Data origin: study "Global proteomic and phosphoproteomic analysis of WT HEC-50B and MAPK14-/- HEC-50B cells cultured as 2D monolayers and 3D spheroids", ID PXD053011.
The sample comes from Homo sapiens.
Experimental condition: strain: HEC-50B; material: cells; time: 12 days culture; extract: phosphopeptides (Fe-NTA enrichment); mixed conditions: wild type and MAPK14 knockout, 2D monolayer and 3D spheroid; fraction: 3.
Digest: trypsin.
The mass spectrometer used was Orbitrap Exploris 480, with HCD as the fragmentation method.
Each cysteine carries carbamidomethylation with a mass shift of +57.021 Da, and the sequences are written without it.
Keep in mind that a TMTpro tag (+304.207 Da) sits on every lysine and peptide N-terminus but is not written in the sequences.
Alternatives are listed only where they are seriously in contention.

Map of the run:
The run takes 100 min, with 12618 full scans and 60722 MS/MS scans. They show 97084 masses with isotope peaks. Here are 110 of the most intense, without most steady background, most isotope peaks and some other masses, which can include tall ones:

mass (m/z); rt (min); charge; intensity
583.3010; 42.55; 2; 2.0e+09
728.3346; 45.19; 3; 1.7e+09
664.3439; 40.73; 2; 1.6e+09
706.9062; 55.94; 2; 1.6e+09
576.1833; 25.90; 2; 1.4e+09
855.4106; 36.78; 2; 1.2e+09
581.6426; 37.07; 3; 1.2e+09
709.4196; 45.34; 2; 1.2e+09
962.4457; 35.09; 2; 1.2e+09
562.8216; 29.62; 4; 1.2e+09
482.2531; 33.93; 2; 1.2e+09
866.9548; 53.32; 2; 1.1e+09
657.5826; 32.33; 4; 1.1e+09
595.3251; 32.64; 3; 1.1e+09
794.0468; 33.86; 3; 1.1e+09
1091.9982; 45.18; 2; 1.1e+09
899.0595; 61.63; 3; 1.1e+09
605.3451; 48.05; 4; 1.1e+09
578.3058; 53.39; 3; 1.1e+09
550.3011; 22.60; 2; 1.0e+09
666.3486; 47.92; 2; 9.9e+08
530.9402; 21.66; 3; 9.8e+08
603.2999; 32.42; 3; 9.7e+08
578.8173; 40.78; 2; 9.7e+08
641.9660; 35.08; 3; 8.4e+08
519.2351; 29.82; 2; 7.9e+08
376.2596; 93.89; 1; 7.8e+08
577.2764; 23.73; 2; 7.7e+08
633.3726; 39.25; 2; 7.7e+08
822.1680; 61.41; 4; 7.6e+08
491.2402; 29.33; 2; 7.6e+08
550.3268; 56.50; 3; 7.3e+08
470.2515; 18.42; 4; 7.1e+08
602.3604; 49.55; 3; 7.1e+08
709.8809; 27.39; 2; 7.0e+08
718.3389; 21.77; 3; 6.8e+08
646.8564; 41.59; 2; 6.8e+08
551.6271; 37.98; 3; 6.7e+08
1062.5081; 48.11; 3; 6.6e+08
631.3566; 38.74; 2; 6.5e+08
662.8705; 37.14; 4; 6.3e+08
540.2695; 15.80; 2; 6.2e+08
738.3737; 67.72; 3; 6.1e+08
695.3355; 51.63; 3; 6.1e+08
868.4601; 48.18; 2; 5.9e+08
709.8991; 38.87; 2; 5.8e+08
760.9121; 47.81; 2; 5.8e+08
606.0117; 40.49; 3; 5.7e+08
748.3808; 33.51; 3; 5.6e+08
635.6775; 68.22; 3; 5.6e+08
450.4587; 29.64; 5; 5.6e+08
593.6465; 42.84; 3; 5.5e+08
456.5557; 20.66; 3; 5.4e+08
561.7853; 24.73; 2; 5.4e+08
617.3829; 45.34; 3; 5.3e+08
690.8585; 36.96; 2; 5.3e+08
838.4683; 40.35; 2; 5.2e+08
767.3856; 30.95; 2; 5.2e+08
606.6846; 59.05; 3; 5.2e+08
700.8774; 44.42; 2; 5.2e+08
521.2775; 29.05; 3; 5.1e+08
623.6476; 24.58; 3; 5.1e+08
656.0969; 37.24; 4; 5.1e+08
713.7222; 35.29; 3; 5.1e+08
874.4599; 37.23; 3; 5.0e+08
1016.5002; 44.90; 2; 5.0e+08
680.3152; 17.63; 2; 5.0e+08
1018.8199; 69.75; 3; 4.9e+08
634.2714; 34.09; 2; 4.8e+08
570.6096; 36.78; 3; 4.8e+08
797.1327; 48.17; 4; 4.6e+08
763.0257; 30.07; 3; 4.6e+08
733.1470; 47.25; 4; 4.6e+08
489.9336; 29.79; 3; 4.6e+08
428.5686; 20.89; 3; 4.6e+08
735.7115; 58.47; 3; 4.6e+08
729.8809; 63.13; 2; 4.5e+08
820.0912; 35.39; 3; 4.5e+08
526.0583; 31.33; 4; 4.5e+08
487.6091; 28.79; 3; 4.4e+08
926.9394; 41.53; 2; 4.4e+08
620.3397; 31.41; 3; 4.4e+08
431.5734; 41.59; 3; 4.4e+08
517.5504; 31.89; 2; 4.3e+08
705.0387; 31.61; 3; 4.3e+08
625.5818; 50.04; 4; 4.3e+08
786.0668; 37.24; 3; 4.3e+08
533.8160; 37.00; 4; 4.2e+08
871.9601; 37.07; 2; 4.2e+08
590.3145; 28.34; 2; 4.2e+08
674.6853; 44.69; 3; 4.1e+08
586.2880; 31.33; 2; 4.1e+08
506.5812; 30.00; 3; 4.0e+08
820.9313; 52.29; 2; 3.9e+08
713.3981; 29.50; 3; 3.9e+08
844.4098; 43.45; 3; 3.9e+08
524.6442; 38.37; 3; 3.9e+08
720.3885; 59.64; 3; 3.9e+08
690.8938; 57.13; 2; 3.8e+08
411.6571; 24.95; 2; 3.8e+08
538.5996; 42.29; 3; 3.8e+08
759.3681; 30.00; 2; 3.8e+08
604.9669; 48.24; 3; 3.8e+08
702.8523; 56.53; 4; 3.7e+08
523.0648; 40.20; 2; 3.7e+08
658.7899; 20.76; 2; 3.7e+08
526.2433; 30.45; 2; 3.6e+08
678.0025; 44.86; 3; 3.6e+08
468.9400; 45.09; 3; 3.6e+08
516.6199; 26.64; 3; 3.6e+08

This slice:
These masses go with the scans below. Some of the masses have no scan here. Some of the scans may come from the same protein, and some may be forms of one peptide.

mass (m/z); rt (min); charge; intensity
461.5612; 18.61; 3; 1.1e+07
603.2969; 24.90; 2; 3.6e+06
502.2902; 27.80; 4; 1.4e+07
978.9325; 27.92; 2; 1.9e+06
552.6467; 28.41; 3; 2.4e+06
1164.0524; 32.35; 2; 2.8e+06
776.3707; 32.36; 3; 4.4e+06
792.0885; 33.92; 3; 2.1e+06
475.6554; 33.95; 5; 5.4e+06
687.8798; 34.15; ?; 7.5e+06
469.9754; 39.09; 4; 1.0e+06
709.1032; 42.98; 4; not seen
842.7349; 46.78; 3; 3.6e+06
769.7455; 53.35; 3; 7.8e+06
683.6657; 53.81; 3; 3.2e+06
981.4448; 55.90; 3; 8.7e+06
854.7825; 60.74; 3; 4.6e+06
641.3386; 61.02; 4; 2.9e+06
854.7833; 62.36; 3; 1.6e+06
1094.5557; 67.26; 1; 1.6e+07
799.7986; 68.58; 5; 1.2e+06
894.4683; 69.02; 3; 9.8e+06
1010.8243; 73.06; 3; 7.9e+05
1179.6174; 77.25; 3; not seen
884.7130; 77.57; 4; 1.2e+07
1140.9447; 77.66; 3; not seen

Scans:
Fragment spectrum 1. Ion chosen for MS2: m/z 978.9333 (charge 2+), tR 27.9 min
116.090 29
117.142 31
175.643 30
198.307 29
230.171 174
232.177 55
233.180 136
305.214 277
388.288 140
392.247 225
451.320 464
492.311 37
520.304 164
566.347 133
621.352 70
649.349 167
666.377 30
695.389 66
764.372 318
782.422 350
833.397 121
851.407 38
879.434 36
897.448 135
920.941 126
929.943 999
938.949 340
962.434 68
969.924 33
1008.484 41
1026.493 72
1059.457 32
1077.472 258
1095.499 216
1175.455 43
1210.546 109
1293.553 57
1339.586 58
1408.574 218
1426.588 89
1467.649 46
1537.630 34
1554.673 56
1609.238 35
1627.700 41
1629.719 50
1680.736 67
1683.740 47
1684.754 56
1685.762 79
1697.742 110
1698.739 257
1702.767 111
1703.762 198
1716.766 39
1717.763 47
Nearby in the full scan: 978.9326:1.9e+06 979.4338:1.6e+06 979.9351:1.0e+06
Interpreted peaks: none made
Match: no confident match

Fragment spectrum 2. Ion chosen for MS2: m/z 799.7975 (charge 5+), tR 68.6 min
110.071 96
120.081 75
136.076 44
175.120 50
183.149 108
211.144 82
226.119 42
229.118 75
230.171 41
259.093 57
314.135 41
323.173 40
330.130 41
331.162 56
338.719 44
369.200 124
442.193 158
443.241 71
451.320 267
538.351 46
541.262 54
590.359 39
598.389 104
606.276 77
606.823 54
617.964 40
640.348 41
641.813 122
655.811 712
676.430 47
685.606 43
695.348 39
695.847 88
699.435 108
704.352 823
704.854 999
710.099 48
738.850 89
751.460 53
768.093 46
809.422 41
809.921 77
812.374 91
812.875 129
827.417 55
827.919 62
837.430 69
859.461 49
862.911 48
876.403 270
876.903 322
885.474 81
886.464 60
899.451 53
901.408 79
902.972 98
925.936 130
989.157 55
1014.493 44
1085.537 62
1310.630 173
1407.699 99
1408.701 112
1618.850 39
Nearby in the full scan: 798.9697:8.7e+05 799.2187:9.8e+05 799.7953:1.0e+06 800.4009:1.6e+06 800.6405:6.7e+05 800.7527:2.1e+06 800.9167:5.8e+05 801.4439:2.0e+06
Interpreted peaks: {"110.07": "Imm-H", "175.12": "y(1)", "183.15": "internal PL-CO", "211.14": "internal PL", "226.12": "internal PQ", "229.12": "internal VE", "259.09": "internal EE", "314.14": "internal PSE", "323.17": "internal PPQ", "330.13": "internal EEA", "369.20": "y(3)", "442.19": "internal PSEQ", "443.24": "b(5)-H3PO4++", "541.26": "internal PSEQV", "590.36": "b(2)", "606.28": "b(7)++", "606.82": "b(8)-H3PO4++", "655.81": "b(8)++", "695.35": "y(13)-H2O++", "695.85": "y(13)-NH3++", "704.35": "y(13)++", "704.85": "y(13)++ isotope", "738.85": "b(10)-H2O++", "809.42": "y(15)++", "809.92": "y(15)++ isotope", "812.37": "b(11)++", "812.88": "b(11)++ isotope", "827.42": "b(12)-H3PO4++", "827.92": "b(12)-H3PO4++ isotope", "876.40": "b(12)++", "876.90": "b(12)++ isotope", "885.47": "b(5)-H3PO4", "901.41": "y(8)", "925.94": "b(13)++", "1014.49": "y(9)", "1085.54": "y(10)", "1407.70": "y(13)", "1408.70": "y(13) isotope"}
Match: ERPES(+79.97)PMVPSEQVVEEAVPLPPQALTTSQDGHR (confidence 0.90)

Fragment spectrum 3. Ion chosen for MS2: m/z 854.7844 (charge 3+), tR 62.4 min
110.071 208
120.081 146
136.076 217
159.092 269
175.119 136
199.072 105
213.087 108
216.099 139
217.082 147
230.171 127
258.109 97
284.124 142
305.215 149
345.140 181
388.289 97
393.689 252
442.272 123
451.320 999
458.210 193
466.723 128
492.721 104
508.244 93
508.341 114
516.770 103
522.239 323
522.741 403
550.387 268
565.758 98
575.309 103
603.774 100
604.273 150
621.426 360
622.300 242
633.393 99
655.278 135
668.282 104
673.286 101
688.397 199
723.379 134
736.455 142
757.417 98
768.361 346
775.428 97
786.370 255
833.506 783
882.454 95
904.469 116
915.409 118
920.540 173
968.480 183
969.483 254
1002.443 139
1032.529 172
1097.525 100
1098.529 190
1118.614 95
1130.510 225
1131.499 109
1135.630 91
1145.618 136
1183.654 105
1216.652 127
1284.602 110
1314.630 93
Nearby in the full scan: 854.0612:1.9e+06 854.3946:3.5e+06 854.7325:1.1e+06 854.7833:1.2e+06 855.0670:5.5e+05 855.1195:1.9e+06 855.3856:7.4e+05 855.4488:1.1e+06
Interpreted peaks: {"199.07": "internal SE-H2O", "213.09": "internal PD", "216.10": "internal NT", "217.08": "internal SE", "258.11": "internal EQ", "284.12": "internal PDA", "305.22": "intact tag", "345.14": "internal SEQ", "451.32": "y(1)", "550.39": "y(2)", "575.31": "b(3)-H3PO4", "621.43": "y(3)", "655.28": "b(3)-H2O", "673.29": "b(3)", "688.40": "b(4)-H3PO4", "736.46": "y(4)", "768.36": "b(4)-H2O", "775.43": "b(5)-H3PO4", "786.37": "b(4)", "833.51": "y(5)", "904.47": "b(6)-H3PO4", "920.54": "y(6)", "1002.44": "b(6)", "1032.53": "b(7)-H3PO4", "1118.61": "y(8)-NH3", "1130.51": "b(7)", "1135.63": "y(8)", "1145.62": "b(8)-H3PO4", "1216.65": "b(9)-H3PO4", "1314.63": "b(9)"}
Match: S(+79.97)NSLSEQLAINTSPDAVK (confidence 0.95)

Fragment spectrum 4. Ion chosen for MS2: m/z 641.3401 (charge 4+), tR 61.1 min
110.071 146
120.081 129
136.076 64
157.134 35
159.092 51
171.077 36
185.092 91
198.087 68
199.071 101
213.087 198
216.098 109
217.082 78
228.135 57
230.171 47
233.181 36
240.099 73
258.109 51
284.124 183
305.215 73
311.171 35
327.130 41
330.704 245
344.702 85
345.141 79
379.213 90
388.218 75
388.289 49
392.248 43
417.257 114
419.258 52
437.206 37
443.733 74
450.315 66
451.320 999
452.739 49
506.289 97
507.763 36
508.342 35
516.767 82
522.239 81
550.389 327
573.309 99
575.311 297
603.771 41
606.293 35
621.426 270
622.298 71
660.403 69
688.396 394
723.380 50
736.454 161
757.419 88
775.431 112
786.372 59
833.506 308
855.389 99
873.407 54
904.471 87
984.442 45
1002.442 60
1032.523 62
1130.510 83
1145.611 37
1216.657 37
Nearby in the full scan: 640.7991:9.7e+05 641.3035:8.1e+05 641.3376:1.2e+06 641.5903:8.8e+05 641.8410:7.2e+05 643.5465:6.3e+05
The same neutral mass as scan 3, in a different charge state. A modification may sit on another residue here, which would move the fragments between the two sites. The peaks in common include scan 3's b(4), b(6), b(7), y(1), y(2), y(3), y(4) and y(5).
Interpreted peaks: {"185.09": "internal SP", "198.09": "internal NT-H2O", "199.07": "internal SE-H2O", "213.09": "internal PD", "216.10": "internal NT", "217.08": "internal SE", "228.14": "internal IN", "240.10": "internal EQ-H2O", "258.11": "internal EQ", "284.12": "internal PDA", "305.22": "intact tag", "327.13": "internal SEQ-H2O", "345.14": "internal SEQ", "392.25": "b(1)", "417.26": "y(5)++", "451.32": "y(1)", "506.29": "b(2)", "550.39": "y(2)", "575.31": "b(3)-H3PO4", "621.43": "y(3)", "688.40": "b(4)-H3PO4", "736.45": "y(4)", "775.43": "b(5)-H3PO4", "786.37": "b(4)", "833.51": "y(5)", "855.39": "b(5)-H2O", "873.41": "b(5)", "904.47": "b(6)-H3PO4", "984.44": "b(6)-H2O", "1002.44": "b(6)", "1032.52": "b(7)-H3PO4", "1130.51": "b(7)", "1145.61": "b(8)-H3PO4", "1216.66": "b(9)-H3PO4"}
Match: SNS(+79.97)LSEQLAINTSPDAVK (confidence 0.99)

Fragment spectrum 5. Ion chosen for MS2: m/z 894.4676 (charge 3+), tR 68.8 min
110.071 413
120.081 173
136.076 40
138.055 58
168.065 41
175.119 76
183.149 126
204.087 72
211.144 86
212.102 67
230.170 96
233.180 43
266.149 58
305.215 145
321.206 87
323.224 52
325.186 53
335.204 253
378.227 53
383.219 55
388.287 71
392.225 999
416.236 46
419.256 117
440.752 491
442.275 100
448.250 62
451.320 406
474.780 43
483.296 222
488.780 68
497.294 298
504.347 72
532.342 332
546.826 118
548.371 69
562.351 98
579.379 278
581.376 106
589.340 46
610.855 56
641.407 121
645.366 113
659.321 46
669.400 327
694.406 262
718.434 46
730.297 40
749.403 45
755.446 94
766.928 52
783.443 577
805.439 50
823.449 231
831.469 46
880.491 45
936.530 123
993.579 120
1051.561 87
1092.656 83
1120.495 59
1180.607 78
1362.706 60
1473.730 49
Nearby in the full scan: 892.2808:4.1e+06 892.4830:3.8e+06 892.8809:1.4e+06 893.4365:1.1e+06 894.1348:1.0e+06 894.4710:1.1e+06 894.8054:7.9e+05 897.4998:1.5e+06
Interpreted peaks: {"110.07": "Imm-H", "183.15": "internal PI-CO", "211.14": "internal PI", "212.10": "internal NP", "305.22": "intact tag", "325.19": "internal NPI", "335.20": "b(3)++", "383.22": "b(4)-H2O++", "392.23": "b(4)++", "419.26": "b(1)", "440.75": "b(5)++", "451.32": "y(1)", "488.78": "b(6)-NH3++", "497.29": "b(6)++", "504.35": "a(2)", "532.34": "b(2)", "546.83": "b(7)++", "562.35": "y(2)-NH3", "579.38": "y(2)", "610.86": "b(8)++", "641.41": "a(3)", "645.37": "b(9)-H3PO4++", "669.40": "b(3)", "694.41": "y(3)", "755.45": "a(4)", "783.44": "b(4)", "805.44": "y(4)-H2O", "823.45": "y(4)", "880.49": "b(5)", "936.53": "y(5)", "993.58": "b(6)", "1051.56": "y(6)", "1092.66": "b(7)", "1180.61": "y(7)", "1362.71": "y(9)-H3PO4"}
Match: NLHNPIVQS(+79.97)LEDLEDQK as its M+1 isotope (confidence 0.99)

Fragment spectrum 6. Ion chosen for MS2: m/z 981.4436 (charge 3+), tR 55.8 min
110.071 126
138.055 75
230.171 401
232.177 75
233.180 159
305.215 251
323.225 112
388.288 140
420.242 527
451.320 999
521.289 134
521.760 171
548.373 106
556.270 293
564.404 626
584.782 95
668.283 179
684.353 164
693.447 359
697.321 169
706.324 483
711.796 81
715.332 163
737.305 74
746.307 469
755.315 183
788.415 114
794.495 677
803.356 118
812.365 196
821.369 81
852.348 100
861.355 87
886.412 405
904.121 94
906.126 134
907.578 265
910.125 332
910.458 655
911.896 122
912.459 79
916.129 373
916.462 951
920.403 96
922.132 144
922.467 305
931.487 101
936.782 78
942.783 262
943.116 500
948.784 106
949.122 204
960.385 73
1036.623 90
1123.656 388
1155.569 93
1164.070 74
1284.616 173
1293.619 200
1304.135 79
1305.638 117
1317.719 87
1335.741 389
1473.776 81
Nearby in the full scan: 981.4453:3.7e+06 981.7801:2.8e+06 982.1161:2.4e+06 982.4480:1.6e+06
Interpreted peaks: {"305.22": "intact tag", "420.24": "b(1)", "451.32": "y(1)", "521.29": "b(2)", "521.76": "b(6)++", "556.27": "b(7)-H3PO4++", "564.40": "y(2)", "584.78": "b(8)-H3PO4++", "668.28": "b(9)-H3PO4++", "684.35": "b(3)", "693.45": "y(3)", "711.80": "b(10)-H3PO4++", "755.32": "b(11)-H3PO4++", "794.50": "y(4)", "861.36": "b(13)-H3PO4++", "886.41": "b(5)", "907.58": "y(5)", "948.78": "parent-H3PO4+++", "949.12": "parent-H3PO4+++ isotope", "1036.62": "y(6)", "1123.66": "y(7)", "1317.72": "y(9)-H2O", "1335.74": "y(9)"}
Match: DTYSDRS(+79.97)GS(+79.97)SSPDSEITELK (confidence 0.75); or DTYSDRS(+79.97)GSSS(+79.97)PDSEITELK (confidence 0.15); or DTYSDRS(+79.97)GSS(+79.97)SPDSEITELK (confidence 0.10)
Localization is not certain.

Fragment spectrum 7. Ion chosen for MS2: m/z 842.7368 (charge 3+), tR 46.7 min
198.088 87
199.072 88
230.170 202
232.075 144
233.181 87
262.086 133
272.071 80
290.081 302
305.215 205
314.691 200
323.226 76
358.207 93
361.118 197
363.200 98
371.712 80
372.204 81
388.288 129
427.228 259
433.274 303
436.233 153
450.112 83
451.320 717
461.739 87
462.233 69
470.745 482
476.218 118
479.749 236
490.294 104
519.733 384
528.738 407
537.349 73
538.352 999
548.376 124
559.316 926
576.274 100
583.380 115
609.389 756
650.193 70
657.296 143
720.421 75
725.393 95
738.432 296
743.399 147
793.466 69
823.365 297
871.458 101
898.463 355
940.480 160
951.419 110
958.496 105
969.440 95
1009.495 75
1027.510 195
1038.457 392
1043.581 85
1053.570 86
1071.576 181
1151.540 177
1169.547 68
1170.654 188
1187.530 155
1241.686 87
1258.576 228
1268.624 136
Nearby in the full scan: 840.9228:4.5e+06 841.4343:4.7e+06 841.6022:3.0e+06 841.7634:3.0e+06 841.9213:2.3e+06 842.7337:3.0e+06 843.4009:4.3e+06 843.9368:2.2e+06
Interpreted peaks: {"232.08": "internal AC", "262.09": "internal CE-CO", "272.07": "internal CE-H2O", "290.08": "internal CE", "305.22": "intact tag", "361.12": "internal ACE", "433.27": "b(1)", "450.11": "internal CEC", "451.32": "y(1)", "490.29": "b(2)", "538.35": "y(2)", "559.32": "b(3)-H3PO4", "609.39": "y(3)", "657.30": "b(3)", "720.42": "y(4)-H2O", "738.43": "y(4)", "743.40": "b(5)-H3PO4", "823.37": "b(5)-H2O", "871.46": "b(6)-H3PO4", "898.46": "y(5)", "951.42": "b(6)-H2O", "958.50": "b(7)-H3PO4", "969.44": "b(6)", "1009.50": "y(6)-H2O", "1027.51": "y(6)", "1038.46": "b(7)-H2O", "1071.58": "b(8)-H3PO4", "1151.54": "b(8)-H2O", "1169.55": "b(8)", "1170.65": "b(9)-H3PO4", "1187.53": "y(7)", "1241.69": "b(10)-H3PO4", "1258.58": "y(8)", "1268.62": "b(9)"}
Match: QGS(+79.97)PSQSLVACECEASK (confidence 0.99)

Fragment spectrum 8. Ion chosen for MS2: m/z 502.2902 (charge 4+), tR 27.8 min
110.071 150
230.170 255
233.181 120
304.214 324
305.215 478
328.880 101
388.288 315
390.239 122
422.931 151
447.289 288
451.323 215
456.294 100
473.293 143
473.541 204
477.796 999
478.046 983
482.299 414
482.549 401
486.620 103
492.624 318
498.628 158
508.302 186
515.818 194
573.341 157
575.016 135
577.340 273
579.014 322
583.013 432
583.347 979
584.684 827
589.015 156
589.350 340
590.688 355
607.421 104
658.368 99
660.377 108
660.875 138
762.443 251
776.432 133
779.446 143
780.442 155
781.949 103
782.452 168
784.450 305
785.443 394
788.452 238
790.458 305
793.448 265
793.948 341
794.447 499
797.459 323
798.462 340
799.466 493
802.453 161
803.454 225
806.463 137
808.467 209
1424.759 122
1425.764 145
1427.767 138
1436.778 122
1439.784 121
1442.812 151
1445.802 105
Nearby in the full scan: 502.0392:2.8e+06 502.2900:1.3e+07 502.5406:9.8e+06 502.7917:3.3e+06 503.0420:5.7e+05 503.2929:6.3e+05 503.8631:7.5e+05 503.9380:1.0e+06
Interpreted peaks: {"110.07": "Imm-H", "304.21": "y(2)++", "305.22": "intact tag", "390.24": "y(4)++", "447.29": "b(3)-H3PO4++", "451.32": "y(1)", "477.80": "parent-H3PO4++++", "478.05": "parent-H3PO4++++ isotope", "508.30": "y(6)++", "515.82": "b(4)-H3PO4++", "607.42": "y(2)", "762.44": "y(4)-NH3"}
Match: KSS(+79.97)HVGDRK (confidence 0.70); or KS(+79.97)SHVGDRK (confidence 0.30)
Localization is not certain.

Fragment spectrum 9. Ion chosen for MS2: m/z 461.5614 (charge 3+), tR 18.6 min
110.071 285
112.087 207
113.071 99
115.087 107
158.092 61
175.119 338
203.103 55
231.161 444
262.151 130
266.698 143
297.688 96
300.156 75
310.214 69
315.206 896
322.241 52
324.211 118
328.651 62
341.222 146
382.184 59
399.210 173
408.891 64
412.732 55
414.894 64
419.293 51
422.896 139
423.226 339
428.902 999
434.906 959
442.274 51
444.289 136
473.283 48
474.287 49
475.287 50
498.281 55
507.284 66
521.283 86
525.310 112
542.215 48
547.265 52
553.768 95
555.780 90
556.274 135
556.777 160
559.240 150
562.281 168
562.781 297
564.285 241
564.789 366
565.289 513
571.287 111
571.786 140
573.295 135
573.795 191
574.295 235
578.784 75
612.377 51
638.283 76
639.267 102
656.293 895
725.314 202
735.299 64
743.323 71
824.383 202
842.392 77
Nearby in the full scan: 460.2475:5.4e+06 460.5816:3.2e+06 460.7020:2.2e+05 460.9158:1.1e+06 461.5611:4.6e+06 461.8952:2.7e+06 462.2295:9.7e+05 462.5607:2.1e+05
Interpreted peaks: {"110.07": "Imm-H", "112.09": "Imm-R-NH3", "158.09": "y(1)-NH3", "175.12": "y(1)", "231.16": "b(1)++", "262.15": "y(2)", "315.21": "b(3)-H3PO4++", "328.65": "y(5)++", "382.18": "y(3)-NH3", "399.21": "y(3)", "428.90": "parent-H3PO4+++", "542.22": "y(4)-NH3", "559.24": "y(4)", "638.28": "y(5)-H2O", "639.27": "y(5)-NH3", "656.29": "y(5)", "725.31": "y(6)-H3PO4", "824.38": "y(7)-H3PO4"}
Match: RVS(+79.97)PCHSR (confidence 0.99)

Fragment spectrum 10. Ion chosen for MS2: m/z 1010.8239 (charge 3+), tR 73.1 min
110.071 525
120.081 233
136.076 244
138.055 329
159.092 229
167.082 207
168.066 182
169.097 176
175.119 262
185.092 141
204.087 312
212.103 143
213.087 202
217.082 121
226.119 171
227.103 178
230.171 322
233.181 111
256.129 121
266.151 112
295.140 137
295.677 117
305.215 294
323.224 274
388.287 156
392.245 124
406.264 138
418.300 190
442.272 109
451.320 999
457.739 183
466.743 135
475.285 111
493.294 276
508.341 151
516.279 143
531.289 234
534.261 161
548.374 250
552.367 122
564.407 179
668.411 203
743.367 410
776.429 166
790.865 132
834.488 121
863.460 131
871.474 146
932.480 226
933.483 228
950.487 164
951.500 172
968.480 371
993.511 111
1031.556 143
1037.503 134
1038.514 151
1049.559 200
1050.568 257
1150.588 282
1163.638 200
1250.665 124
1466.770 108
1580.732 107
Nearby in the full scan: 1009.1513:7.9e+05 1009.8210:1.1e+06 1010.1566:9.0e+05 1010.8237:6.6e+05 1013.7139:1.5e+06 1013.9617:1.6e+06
Interpreted peaks: {"159.09": "Imm-W", "175.12": "y(1)", "266.15": "y(4)++", "305.22": "intact tag", "406.26": "b(1)", "475.29": "b(2)-H2O", "493.29": "b(2)", "531.29": "y(4)", "743.37": "y(6)", "776.43": "b(4)", "863.46": "b(5)", "932.48": "b(6)-H2O", "933.48": "b(6)-H2O isotope", "950.49": "b(6)", "968.48": "y(8)", "1031.56": "b(7)-H2O", "1037.50": "y(9)-H3PO4", "1038.51": "y(9)-H3PO4 isotope", "1049.56": "b(7)", "1050.57": "b(7) isotope", "1150.59": "y(10)-H3PO4"}
Match: TSPWSSVISDTSEVIS(+79.97)PQPDEVQR as its M+2 isotope (confidence 0.99)

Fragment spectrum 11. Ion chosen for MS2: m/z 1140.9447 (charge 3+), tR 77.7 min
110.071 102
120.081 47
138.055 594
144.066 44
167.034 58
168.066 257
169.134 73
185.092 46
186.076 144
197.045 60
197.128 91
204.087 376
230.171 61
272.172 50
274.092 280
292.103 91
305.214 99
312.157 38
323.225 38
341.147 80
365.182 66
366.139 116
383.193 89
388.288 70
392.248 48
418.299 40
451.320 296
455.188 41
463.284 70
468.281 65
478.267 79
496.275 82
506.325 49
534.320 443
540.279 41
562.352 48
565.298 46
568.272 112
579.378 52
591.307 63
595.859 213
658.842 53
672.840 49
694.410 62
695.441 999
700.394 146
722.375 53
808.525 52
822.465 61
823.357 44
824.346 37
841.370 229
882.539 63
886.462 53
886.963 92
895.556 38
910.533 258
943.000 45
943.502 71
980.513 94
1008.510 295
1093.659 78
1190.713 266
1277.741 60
Interpreted peaks: {"120.08": "Imm-F", "169.13": "internal PV-CO", "185.09": "internal SP", "197.13": "internal PV", "305.21": "intact tag", "312.16": "internal DPV", "341.15": "internal PGAD", "383.19": "internal ADPV", "392.25": "b(1)", "451.32": "y(1)", "455.19": "internal PGADN", "463.28": "b(2)", "496.28": "internal PPTSI", "506.33": "a(3)", "534.32": "b(3)", "568.27": "internal PGADNL", "595.86": "y(8)++", "695.44": "y(3)", "700.39": "b(5)-H3PO4", "808.53": "y(4)", "895.56": "y(5)", "910.53": "b(7)-H3PO4", "980.51": "a(7)", "1008.51": "b(7)", "1093.66": "y(7)", "1190.71": "y(8)", "1277.74": "y(9)"}
Match: SAAPS(+79.97)PIPGADNLSADPVVSPPTSIPFK (confidence 0.90)

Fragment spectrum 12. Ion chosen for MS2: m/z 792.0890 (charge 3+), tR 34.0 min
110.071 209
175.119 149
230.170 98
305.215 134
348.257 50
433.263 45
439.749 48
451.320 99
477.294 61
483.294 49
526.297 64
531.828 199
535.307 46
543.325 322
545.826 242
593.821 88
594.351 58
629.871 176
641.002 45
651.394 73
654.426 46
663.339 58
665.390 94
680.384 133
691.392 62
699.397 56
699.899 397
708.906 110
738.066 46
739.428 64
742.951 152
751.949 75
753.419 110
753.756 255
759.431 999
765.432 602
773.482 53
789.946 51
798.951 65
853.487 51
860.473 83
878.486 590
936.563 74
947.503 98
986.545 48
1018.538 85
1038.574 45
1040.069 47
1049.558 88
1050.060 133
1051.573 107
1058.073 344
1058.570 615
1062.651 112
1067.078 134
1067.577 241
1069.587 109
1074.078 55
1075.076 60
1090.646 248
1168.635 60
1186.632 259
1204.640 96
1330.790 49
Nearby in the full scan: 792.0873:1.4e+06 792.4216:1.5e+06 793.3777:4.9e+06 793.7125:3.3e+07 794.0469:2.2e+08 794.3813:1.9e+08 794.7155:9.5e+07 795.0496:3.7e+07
Interpreted peaks: {"110.07": "Imm-H", "175.12": "y(1)", "305.22": "intact tag", "439.75": "y(8)++", "477.29": "b(6)++", "526.30": "y(5)-NH3", "543.33": "y(5)", "545.83": "b(7)++", "593.82": "y(12)-H3PO4++", "594.35": "b(8)++", "629.87": "b(9)++", "654.43": "b(3)-NH3", "665.39": "b(10)++", "680.38": "y(6)", "699.90": "b(11)-H3PO4++", "759.43": "parent-H3PO4+++", "798.95": "b(13)-H3PO4++", "860.47": "y(8)-H2O", "878.49": "y(8)", "936.56": "b(6)-NH3", "947.50": "y(9)-H3PO4", "1018.54": "y(10)-H3PO4", "1062.65": "a(7)", "1090.65": "b(7)", "1186.63": "y(12)-H3PO4"}
Match: PIRPGQHPAAS(+79.97)PTHPSAIR (confidence 0.99)

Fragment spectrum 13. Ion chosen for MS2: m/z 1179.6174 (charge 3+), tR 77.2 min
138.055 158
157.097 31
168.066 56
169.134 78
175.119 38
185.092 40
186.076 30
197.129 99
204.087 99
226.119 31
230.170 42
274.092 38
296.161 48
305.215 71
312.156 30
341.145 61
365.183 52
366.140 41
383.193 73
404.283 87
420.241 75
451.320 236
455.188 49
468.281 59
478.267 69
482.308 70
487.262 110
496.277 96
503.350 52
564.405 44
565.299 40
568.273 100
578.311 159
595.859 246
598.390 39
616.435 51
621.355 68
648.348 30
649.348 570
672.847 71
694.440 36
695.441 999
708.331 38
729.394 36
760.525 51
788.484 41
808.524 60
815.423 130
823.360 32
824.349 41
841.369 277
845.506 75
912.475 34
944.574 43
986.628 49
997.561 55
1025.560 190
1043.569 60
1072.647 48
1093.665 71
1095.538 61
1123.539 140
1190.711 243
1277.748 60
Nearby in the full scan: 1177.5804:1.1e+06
Interpreted peaks: {"157.10": "internal SP-CO", "169.13": "internal PV-CO", "185.09": "internal SP", "197.13": "internal PV", "226.12": "internal PGA", "296.16": "internal PPT", "305.22": "intact tag", "312.16": "internal DPV", "341.15": "internal PGAD", "383.19": "internal ADPV", "420.24": "b(1)", "451.32": "y(1)", "455.19": "internal PGADN", "496.28": "internal PPTSI", "568.27": "internal PGADNL", "578.31": "b(3)", "595.86": "y(8)++", "598.39": "y(2)", "621.36": "a(4)", "649.35": "b(4)", "695.44": "y(3)", "808.52": "y(4)", "815.42": "b(6)-H3PO4", "912.48": "b(7)-H3PO4", "1025.56": "b(8)-H3PO4", "1093.67": "y(7)", "1095.54": "a(8)", "1123.54": "b(8)", "1190.71": "y(8)", "1277.75": "y(9)"}
Match: DSAAPS(+79.97)PIPGADNLSADPVVSPPTSIPFK as its M+1 isotope (confidence 0.90)

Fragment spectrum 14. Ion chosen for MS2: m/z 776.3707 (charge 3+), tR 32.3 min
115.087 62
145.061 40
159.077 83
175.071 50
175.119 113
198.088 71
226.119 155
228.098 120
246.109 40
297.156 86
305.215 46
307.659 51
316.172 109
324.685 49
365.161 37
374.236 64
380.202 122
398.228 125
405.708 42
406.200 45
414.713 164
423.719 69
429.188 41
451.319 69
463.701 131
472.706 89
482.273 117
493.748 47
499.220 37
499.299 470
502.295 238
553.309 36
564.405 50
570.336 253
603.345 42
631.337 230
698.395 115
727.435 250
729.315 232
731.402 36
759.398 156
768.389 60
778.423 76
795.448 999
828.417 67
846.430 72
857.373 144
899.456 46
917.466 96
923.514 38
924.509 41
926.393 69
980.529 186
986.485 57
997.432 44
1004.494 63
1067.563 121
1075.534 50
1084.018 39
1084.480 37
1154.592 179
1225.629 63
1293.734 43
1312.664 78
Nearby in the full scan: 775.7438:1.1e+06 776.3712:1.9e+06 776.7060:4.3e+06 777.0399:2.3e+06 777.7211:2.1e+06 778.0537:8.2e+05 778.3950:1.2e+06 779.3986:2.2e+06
Interpreted peaks: {"145.06": "internal SG", "159.08": "internal SA", "175.07": "internal SS", "175.12": "y(1)", "226.12": "internal QP", "228.10": "internal SAS-H2O", "246.11": "internal SAS", "297.16": "internal PQA", "305.22": "intact tag", "398.23": "y(7)++", "482.27": "y(4)-NH3", "499.30": "y(4)", "502.30": "b(2)-H3PO4", "553.31": "y(5)-NH3", "570.34": "y(5)", "631.34": "b(3)-H3PO4", "698.40": "y(6)", "729.32": "b(3)", "759.40": "b(4)-H3PO4", "778.42": "y(7)-NH3", "795.45": "y(7)", "846.43": "b(5)-H3PO4", "857.37": "b(4)", "917.47": "b(6)-H3PO4", "923.51": "y(8)", "924.51": "y(8) isotope", "926.39": "b(5)-H2O", "980.53": "y(9)", "997.43": "b(6)-H2O", "1004.49": "b(7)-H3PO4", "1067.56": "y(10)", "1075.53": "b(8)-H3PO4", "1154.59": "y(11)", "1225.63": "y(12)", "1312.66": "y(13)"}
Match: S(+79.97)QEQSASASSGQPQAPLNR (confidence 0.99)

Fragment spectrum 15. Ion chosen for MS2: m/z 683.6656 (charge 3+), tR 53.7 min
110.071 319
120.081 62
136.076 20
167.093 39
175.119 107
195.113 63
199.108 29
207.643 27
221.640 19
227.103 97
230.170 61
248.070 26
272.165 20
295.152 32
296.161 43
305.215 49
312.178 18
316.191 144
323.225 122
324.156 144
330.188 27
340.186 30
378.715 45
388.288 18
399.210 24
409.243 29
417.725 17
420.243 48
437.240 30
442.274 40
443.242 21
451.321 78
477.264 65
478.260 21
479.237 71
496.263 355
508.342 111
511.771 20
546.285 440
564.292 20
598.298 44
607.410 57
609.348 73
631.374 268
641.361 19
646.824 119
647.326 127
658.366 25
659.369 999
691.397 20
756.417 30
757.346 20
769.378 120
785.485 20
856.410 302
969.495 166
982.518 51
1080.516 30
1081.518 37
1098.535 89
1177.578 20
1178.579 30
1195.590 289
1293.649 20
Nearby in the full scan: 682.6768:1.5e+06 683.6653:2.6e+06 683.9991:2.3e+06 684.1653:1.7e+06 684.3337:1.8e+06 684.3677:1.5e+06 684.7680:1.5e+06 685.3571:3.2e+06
Interpreted peaks: {"110.07": "Imm-H", "175.12": "y(1)", "195.11": "internal PP", "199.11": "internal PE-CO", "227.10": "internal PE", "248.07": "internal SC", "295.15": "y(2)-NH3", "305.22": "intact tag", "312.18": "y(2)", "324.16": "internal PPE", "340.19": "internal PEL", "399.21": "y(3)", "420.24": "b(1)", "437.24": "internal LPPE", "477.26": "b(2)", "479.24": "y(4)-NH3", "496.26": "y(4)", "546.29": "b(3)-H3PO4", "598.30": "y(10)++", "609.35": "y(5)", "646.82": "y(11)++", "647.33": "y(11)++ isotope", "659.37": "b(4)-H3PO4", "756.42": "b(5)-H3PO4", "757.35": "b(4)", "769.38": "y(6)", "856.41": "y(7)", "969.50": "y(8)", "982.52": "b(7)-H3PO4", "1081.52": "y(9)-NH3", "1098.54": "y(9)", "1177.58": "y(10)-H2O", "1195.59": "y(10)"}
Match: DGS(+79.97)LPPELSCIPSHR (confidence 0.99)

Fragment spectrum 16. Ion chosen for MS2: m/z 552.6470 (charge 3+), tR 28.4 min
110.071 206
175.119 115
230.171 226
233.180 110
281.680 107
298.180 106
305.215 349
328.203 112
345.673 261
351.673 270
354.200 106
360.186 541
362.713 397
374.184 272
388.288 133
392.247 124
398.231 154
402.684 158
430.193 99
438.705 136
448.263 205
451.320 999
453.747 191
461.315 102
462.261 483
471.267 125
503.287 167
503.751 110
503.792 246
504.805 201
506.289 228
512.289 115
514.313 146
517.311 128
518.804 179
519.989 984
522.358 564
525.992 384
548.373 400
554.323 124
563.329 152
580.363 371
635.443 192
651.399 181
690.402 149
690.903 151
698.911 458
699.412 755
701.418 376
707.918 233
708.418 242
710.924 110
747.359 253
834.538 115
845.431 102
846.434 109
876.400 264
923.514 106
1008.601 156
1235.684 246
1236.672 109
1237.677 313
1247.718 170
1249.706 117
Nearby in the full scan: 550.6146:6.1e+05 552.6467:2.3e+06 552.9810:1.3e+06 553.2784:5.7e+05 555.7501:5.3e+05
Interpreted peaks: {"110.07": "Imm-H", "305.22": "intact tag", "328.20": "b(3)++", "362.71": "b(4)-H3PO4++", "398.23": "b(5)-H3PO4++", "438.71": "b(5)-NH3++", "451.32": "y(1)", "461.32": "b(1)", "462.26": "b(6)-H3PO4++", "518.80": "b(7)-H3PO4++", "519.99": "parent-H3PO4+++", "522.36": "y(2)", "554.32": "b(8)-H3PO4++", "635.44": "y(3)", "834.54": "y(5)", "876.40": "b(5)-NH3", "923.51": "b(6)-H3PO4"}
Match: RGHS(+79.97)AQIAK (confidence 0.99)

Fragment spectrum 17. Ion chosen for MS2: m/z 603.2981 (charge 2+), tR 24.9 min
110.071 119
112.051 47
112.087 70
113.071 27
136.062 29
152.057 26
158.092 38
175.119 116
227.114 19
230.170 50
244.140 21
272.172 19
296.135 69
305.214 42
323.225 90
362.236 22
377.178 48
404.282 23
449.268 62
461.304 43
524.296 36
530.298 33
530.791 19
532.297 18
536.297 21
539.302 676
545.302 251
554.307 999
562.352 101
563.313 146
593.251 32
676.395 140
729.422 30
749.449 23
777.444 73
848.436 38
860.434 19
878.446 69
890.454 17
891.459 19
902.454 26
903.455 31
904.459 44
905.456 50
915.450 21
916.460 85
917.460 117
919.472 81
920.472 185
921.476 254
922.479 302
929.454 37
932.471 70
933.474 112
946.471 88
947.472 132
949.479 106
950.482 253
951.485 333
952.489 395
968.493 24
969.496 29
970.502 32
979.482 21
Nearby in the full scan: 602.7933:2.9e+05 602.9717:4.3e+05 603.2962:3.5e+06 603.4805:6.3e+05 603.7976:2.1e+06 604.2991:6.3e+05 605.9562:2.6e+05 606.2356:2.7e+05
Interpreted peaks: {"112.09": "Imm-R-NH3", "158.09": "y(1)-NH3", "175.12": "y(1)", "244.14": "y(2)-H3PO4", "305.21": "intact tag", "362.24": "b(1)", "449.27": "b(2)", "554.31": "parent-H3PO4++", "562.35": "b(3)", "676.40": "b(4)", "749.45": "a(5)", "777.44": "b(5)"}
Match: GSLNTSS(+79.97)R (confidence 0.80); or GSLNTS(+79.97)SR (confidence 0.20)
Localization is not certain.

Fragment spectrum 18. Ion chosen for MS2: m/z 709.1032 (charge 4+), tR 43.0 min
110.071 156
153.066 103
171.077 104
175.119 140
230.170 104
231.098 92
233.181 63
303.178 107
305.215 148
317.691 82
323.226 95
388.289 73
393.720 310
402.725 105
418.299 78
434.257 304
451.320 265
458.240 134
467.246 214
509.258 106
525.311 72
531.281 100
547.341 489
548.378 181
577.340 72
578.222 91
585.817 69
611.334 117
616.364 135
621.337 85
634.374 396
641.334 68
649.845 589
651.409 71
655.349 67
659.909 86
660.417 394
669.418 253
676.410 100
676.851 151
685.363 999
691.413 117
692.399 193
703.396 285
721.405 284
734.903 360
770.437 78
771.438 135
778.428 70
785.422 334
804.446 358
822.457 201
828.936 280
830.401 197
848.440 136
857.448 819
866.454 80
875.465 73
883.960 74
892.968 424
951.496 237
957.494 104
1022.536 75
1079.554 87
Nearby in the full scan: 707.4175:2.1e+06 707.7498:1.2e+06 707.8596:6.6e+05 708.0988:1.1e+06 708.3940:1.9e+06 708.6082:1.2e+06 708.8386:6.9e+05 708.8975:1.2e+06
Interpreted peaks: {"110.07": "Imm-H", "175.12": "y(1)", "231.10": "internal TE", "303.18": "y(2)", "305.22": "intact tag", "434.26": "b(1)", "509.26": "y(4)-H3PO4", "547.34": "b(2)", "585.82": "y(10)-H3PO4++", "616.36": "b(3)-H2O", "621.34": "y(11)-H3PO4++", "634.37": "b(3)", "649.85": "y(12)-H3PO4++", "685.36": "y(13)-H3PO4++", "703.40": "b(4)-H2O", "721.41": "b(4)", "734.90": "y(14)-H3PO4++", "785.42": "y(15)-H3PO4++", "804.45": "b(5)-H2O", "822.46": "b(5)", "828.94": "y(16)-H3PO4++", "830.40": "y(7)-H3PO4", "857.45": "y(17)-H3PO4++", "892.97": "y(18)-H3PO4++", "951.50": "b(6)", "957.49": "y(19)-H3PO4++", "1022.54": "b(7)", "1079.55": "b(8)"}
Match: ELSSTEAGSTVAGAALRPSHHS(+79.97)QR (confidence 0.80); or ELSSTEAGSTVAGAALRPS(+79.97)HHSQR (confidence 0.20)
Localization is not certain.

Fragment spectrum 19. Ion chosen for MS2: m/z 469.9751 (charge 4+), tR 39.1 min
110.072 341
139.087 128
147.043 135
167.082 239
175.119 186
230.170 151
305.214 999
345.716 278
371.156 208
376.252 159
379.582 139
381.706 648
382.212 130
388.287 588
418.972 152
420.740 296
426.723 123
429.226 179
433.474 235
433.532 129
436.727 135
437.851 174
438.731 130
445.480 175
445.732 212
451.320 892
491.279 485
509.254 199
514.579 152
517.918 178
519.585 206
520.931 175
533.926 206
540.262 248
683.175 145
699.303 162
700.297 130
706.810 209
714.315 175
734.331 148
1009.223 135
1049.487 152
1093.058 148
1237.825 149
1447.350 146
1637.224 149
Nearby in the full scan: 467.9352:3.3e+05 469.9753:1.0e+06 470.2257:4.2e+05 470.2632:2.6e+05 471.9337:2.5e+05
Interpreted peaks: none made
Match: unassigned

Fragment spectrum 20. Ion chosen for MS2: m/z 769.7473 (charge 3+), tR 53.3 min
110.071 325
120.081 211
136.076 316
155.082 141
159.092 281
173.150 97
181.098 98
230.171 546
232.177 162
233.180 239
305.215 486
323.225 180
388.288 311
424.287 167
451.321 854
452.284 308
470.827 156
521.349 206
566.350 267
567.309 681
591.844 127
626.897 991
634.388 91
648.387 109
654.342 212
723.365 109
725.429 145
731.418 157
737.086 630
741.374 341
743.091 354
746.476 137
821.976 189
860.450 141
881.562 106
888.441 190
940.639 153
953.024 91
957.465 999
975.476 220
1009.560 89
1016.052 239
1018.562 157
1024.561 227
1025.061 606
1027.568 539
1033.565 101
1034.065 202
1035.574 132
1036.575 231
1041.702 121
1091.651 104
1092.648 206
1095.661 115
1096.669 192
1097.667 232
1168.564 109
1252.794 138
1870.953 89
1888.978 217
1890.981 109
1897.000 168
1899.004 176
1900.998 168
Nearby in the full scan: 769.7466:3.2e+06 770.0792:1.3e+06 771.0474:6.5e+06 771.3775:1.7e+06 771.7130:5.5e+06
Interpreted peaks: {"120.08": "Imm-F", "305.22": "intact tag", "424.29": "a(1)", "451.32": "y(1)", "452.28": "b(1)", "470.83": "y(3)++", "521.35": "y(4)++", "567.31": "b(2)", "626.90": "y(6)++", "654.34": "b(3)", "723.37": "b(4)-H2O", "737.09": "parent-H3PO4+++", "741.37": "b(4)", "821.98": "y(10)-H3PO4++", "860.45": "a(5)", "888.44": "b(5)", "940.64": "y(3)", "957.47": "b(6)-H3PO4", "1041.70": "y(4)", "1168.56": "b(8)-H3PO4", "1252.79": "y(6)"}
Match: FDSSFS(+79.97)PNTGKK (confidence 0.99)

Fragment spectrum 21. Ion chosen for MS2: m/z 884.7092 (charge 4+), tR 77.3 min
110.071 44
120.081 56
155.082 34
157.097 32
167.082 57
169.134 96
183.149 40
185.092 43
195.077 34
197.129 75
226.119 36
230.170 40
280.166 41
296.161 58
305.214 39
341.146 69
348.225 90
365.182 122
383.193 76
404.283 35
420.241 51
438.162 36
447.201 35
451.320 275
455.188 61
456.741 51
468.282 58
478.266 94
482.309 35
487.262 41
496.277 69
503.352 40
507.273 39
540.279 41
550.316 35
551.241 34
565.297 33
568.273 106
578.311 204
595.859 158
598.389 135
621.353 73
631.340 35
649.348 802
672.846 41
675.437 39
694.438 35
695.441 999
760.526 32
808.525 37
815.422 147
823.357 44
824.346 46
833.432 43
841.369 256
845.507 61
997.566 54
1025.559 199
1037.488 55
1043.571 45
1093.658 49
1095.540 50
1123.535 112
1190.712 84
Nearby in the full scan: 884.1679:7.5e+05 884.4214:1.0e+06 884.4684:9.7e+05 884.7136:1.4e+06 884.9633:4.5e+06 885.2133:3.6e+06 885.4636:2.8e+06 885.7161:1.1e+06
Relative to scan 11, the neutral mass is about 115.00 Da heavier. Recurring here: that scan's y(1), y(3), y(4), y(7), y(8) and y(8)++.
Interpreted peaks: {"120.08": "Imm-F", "155.08": "internal PG", "157.10": "internal SP-CO", "167.08": "internal SP-H2O", "169.13": "internal PV-CO", "185.09": "internal SP", "197.13": "internal PV", "226.12": "internal PGA", "296.16": "internal PPT", "305.21": "intact tag", "341.15": "internal PGAD", "348.23": "y(3)++", "383.19": "internal ADPV", "420.24": "b(1)", "451.32": "y(1)", "455.19": "internal PGADN", "496.28": "internal PPTSI", "507.27": "b(2)", "550.32": "a(3)", "568.27": "internal PGADNL", "578.31": "b(3)", "595.86": "y(8)++", "598.39": "y(2)", "621.35": "a(4)", "631.34": "b(4)-H2O", "649.35": "b(4)", "695.44": "y(3)", "808.53": "y(4)", "815.42": "b(6)-H3PO4", "1025.56": "b(8)-H3PO4", "1093.66": "y(7)", "1095.54": "a(8)", "1123.54": "b(8)", "1190.71": "y(8)"}
Match: DSAAPS(+79.97)PIPGADNLSADPVVSPPTSIPFK (confidence 0.75); or DSAAPSPIPGADNLSADPVVS(+79.97)PPTSIPFK (confidence 0.10)
Localization is not certain.

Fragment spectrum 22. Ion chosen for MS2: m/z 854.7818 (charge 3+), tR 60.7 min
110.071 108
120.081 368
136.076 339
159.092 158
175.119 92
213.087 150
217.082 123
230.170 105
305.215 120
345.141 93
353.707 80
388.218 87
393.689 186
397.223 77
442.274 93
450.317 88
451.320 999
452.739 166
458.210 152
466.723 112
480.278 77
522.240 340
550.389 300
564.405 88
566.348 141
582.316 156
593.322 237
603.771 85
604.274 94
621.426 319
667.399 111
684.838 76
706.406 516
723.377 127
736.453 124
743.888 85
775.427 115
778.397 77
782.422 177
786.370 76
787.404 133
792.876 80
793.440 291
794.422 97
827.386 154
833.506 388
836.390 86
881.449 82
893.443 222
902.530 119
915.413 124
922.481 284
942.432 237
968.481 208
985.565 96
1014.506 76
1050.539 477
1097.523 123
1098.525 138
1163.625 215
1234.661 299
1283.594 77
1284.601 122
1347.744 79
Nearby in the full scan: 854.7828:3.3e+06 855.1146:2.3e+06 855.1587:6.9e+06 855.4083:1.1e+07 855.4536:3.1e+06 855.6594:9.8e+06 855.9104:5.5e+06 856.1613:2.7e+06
The same neutral mass as scan 4, at another charge and at about the same time. A modification may sit on another residue here, which would move the fragments between the two sites. Recurring here: that scan's y(1), y(2), y(3), y(4) and y(5).
Interpreted peaks: {"213.09": "internal PD", "217.08": "internal SE", "305.22": "intact tag", "345.14": "internal SEQ", "451.32": "y(1)", "550.39": "y(2)", "593.32": "b(3)", "621.43": "y(3)", "706.41": "b(4)", "736.45": "y(4)", "775.43": "b(5)-H2O", "793.44": "b(5)", "833.51": "y(5)", "902.53": "y(6)-H3PO4", "922.48": "b(6)", "1050.54": "b(7)", "1163.63": "b(8)", "1234.66": "b(9)", "1347.74": "b(10)"}
Match: SNSLSEQLAINTS(+79.97)PDAVK (confidence 0.95)

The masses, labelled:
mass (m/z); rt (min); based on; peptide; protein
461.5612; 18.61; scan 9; RVS(+79.97)PCHSR; KAZN
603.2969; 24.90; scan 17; GSLNTSS(+79.97)R (site uncertain); WWC2
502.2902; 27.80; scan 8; KSS(+79.97)HVGDRK (site uncertain); OTUD4
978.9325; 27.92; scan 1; unlabelled; -
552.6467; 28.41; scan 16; RGHS(+79.97)AQIAK; KIF5B (or a close relative)
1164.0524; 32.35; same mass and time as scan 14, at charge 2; S(+79.97)QEQSASASSGQPQAPLNR; FKBP15
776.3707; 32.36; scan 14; S(+79.97)QEQSASASSGQPQAPLNR; FKBP15
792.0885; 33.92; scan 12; PIRPGQHPAAS(+79.97)PTHPSAIR; KIF5B
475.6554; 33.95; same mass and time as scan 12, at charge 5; PIRPGQHPAAS(+79.97)PTHPSAIR; KIF5B
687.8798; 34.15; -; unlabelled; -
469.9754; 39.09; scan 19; unlabelled; -
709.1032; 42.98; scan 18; ELSSTEAGSTVAGAALRPSHHS(+79.97)QR (site uncertain); FKBP15
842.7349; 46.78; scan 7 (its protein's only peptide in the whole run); QGS(+79.97)PSQSLVACECEASK; C2CD3 (rests on one peptide)
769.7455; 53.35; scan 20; FDSSFS(+79.97)PNTGKK; VDAC1
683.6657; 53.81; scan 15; DGS(+79.97)LPPELSCIPSHR; FKBP15
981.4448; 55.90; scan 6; DTYSDRS(+79.97)GS(+79.97)SSPDSEITELK (site uncertain); CTPS1
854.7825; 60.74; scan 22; SNSLSEQLAINTS(+79.97)PDAVK; FKBP15
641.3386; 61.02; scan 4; SNS(+79.97)LSEQLAINTSPDAVK; FKBP15
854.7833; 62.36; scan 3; S(+79.97)NSLSEQLAINTSPDAVK; FKBP15
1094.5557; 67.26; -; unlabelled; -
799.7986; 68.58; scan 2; ERPES(+79.97)PMVPSEQVVEEAVPLPPQALTTSQDGHR; FKBP15
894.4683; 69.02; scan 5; NLHNPIVQS(+79.97)LEDLEDQK as its M+1 isotope; KAZN
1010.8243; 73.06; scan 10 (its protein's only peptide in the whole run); TSPWSSVISDTSEVIS(+79.97)PQPDEVQR as its M+2 isotope; C2CD3 (rests on one peptide)
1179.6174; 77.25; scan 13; DSAAPS(+79.97)PIPGADNLSADPVVSPPTSIPFK as its M+1 isotope; FKBP15
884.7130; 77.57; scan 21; DSAAPS(+79.97)PIPGADNLSADPVVSPPTSIPFK (site uncertain); FKBP15
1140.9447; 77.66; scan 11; SAAPS(+79.97)PIPGADNLSADPVVSPPTSIPFK; FKBP15

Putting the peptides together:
- Scans 2, 3, 4, 11, 13, 14, 15, 18, 21 and 22: 7 peptides of FK506-binding protein 15 (FKBP15, Q5T1M5). These scans cover residues 306-334, 344-361, 956-1007, 1022-1036 and 1137-1160 of its 1219 residues.
- Scans 5 and 9: 2 peptides of Kazrin (KAZN, Q674X7). These scans cover residues 308-315 and 359-375 of its 775 residues.
- Scans 7 and 10: 2 peptides of C2 domain-containing protein 3 (C2CD3, Q4AC94). These scans cover residues 2084-2107 and 2144-2160 of its 2353 residues.
- Scans 12 and 16: 2 peptides of Kinesin-1 heavy chain (KIF5B, P33176). These scans cover residues 914-941 of its 963 residues. 1 of the peptides could also come from a close relative.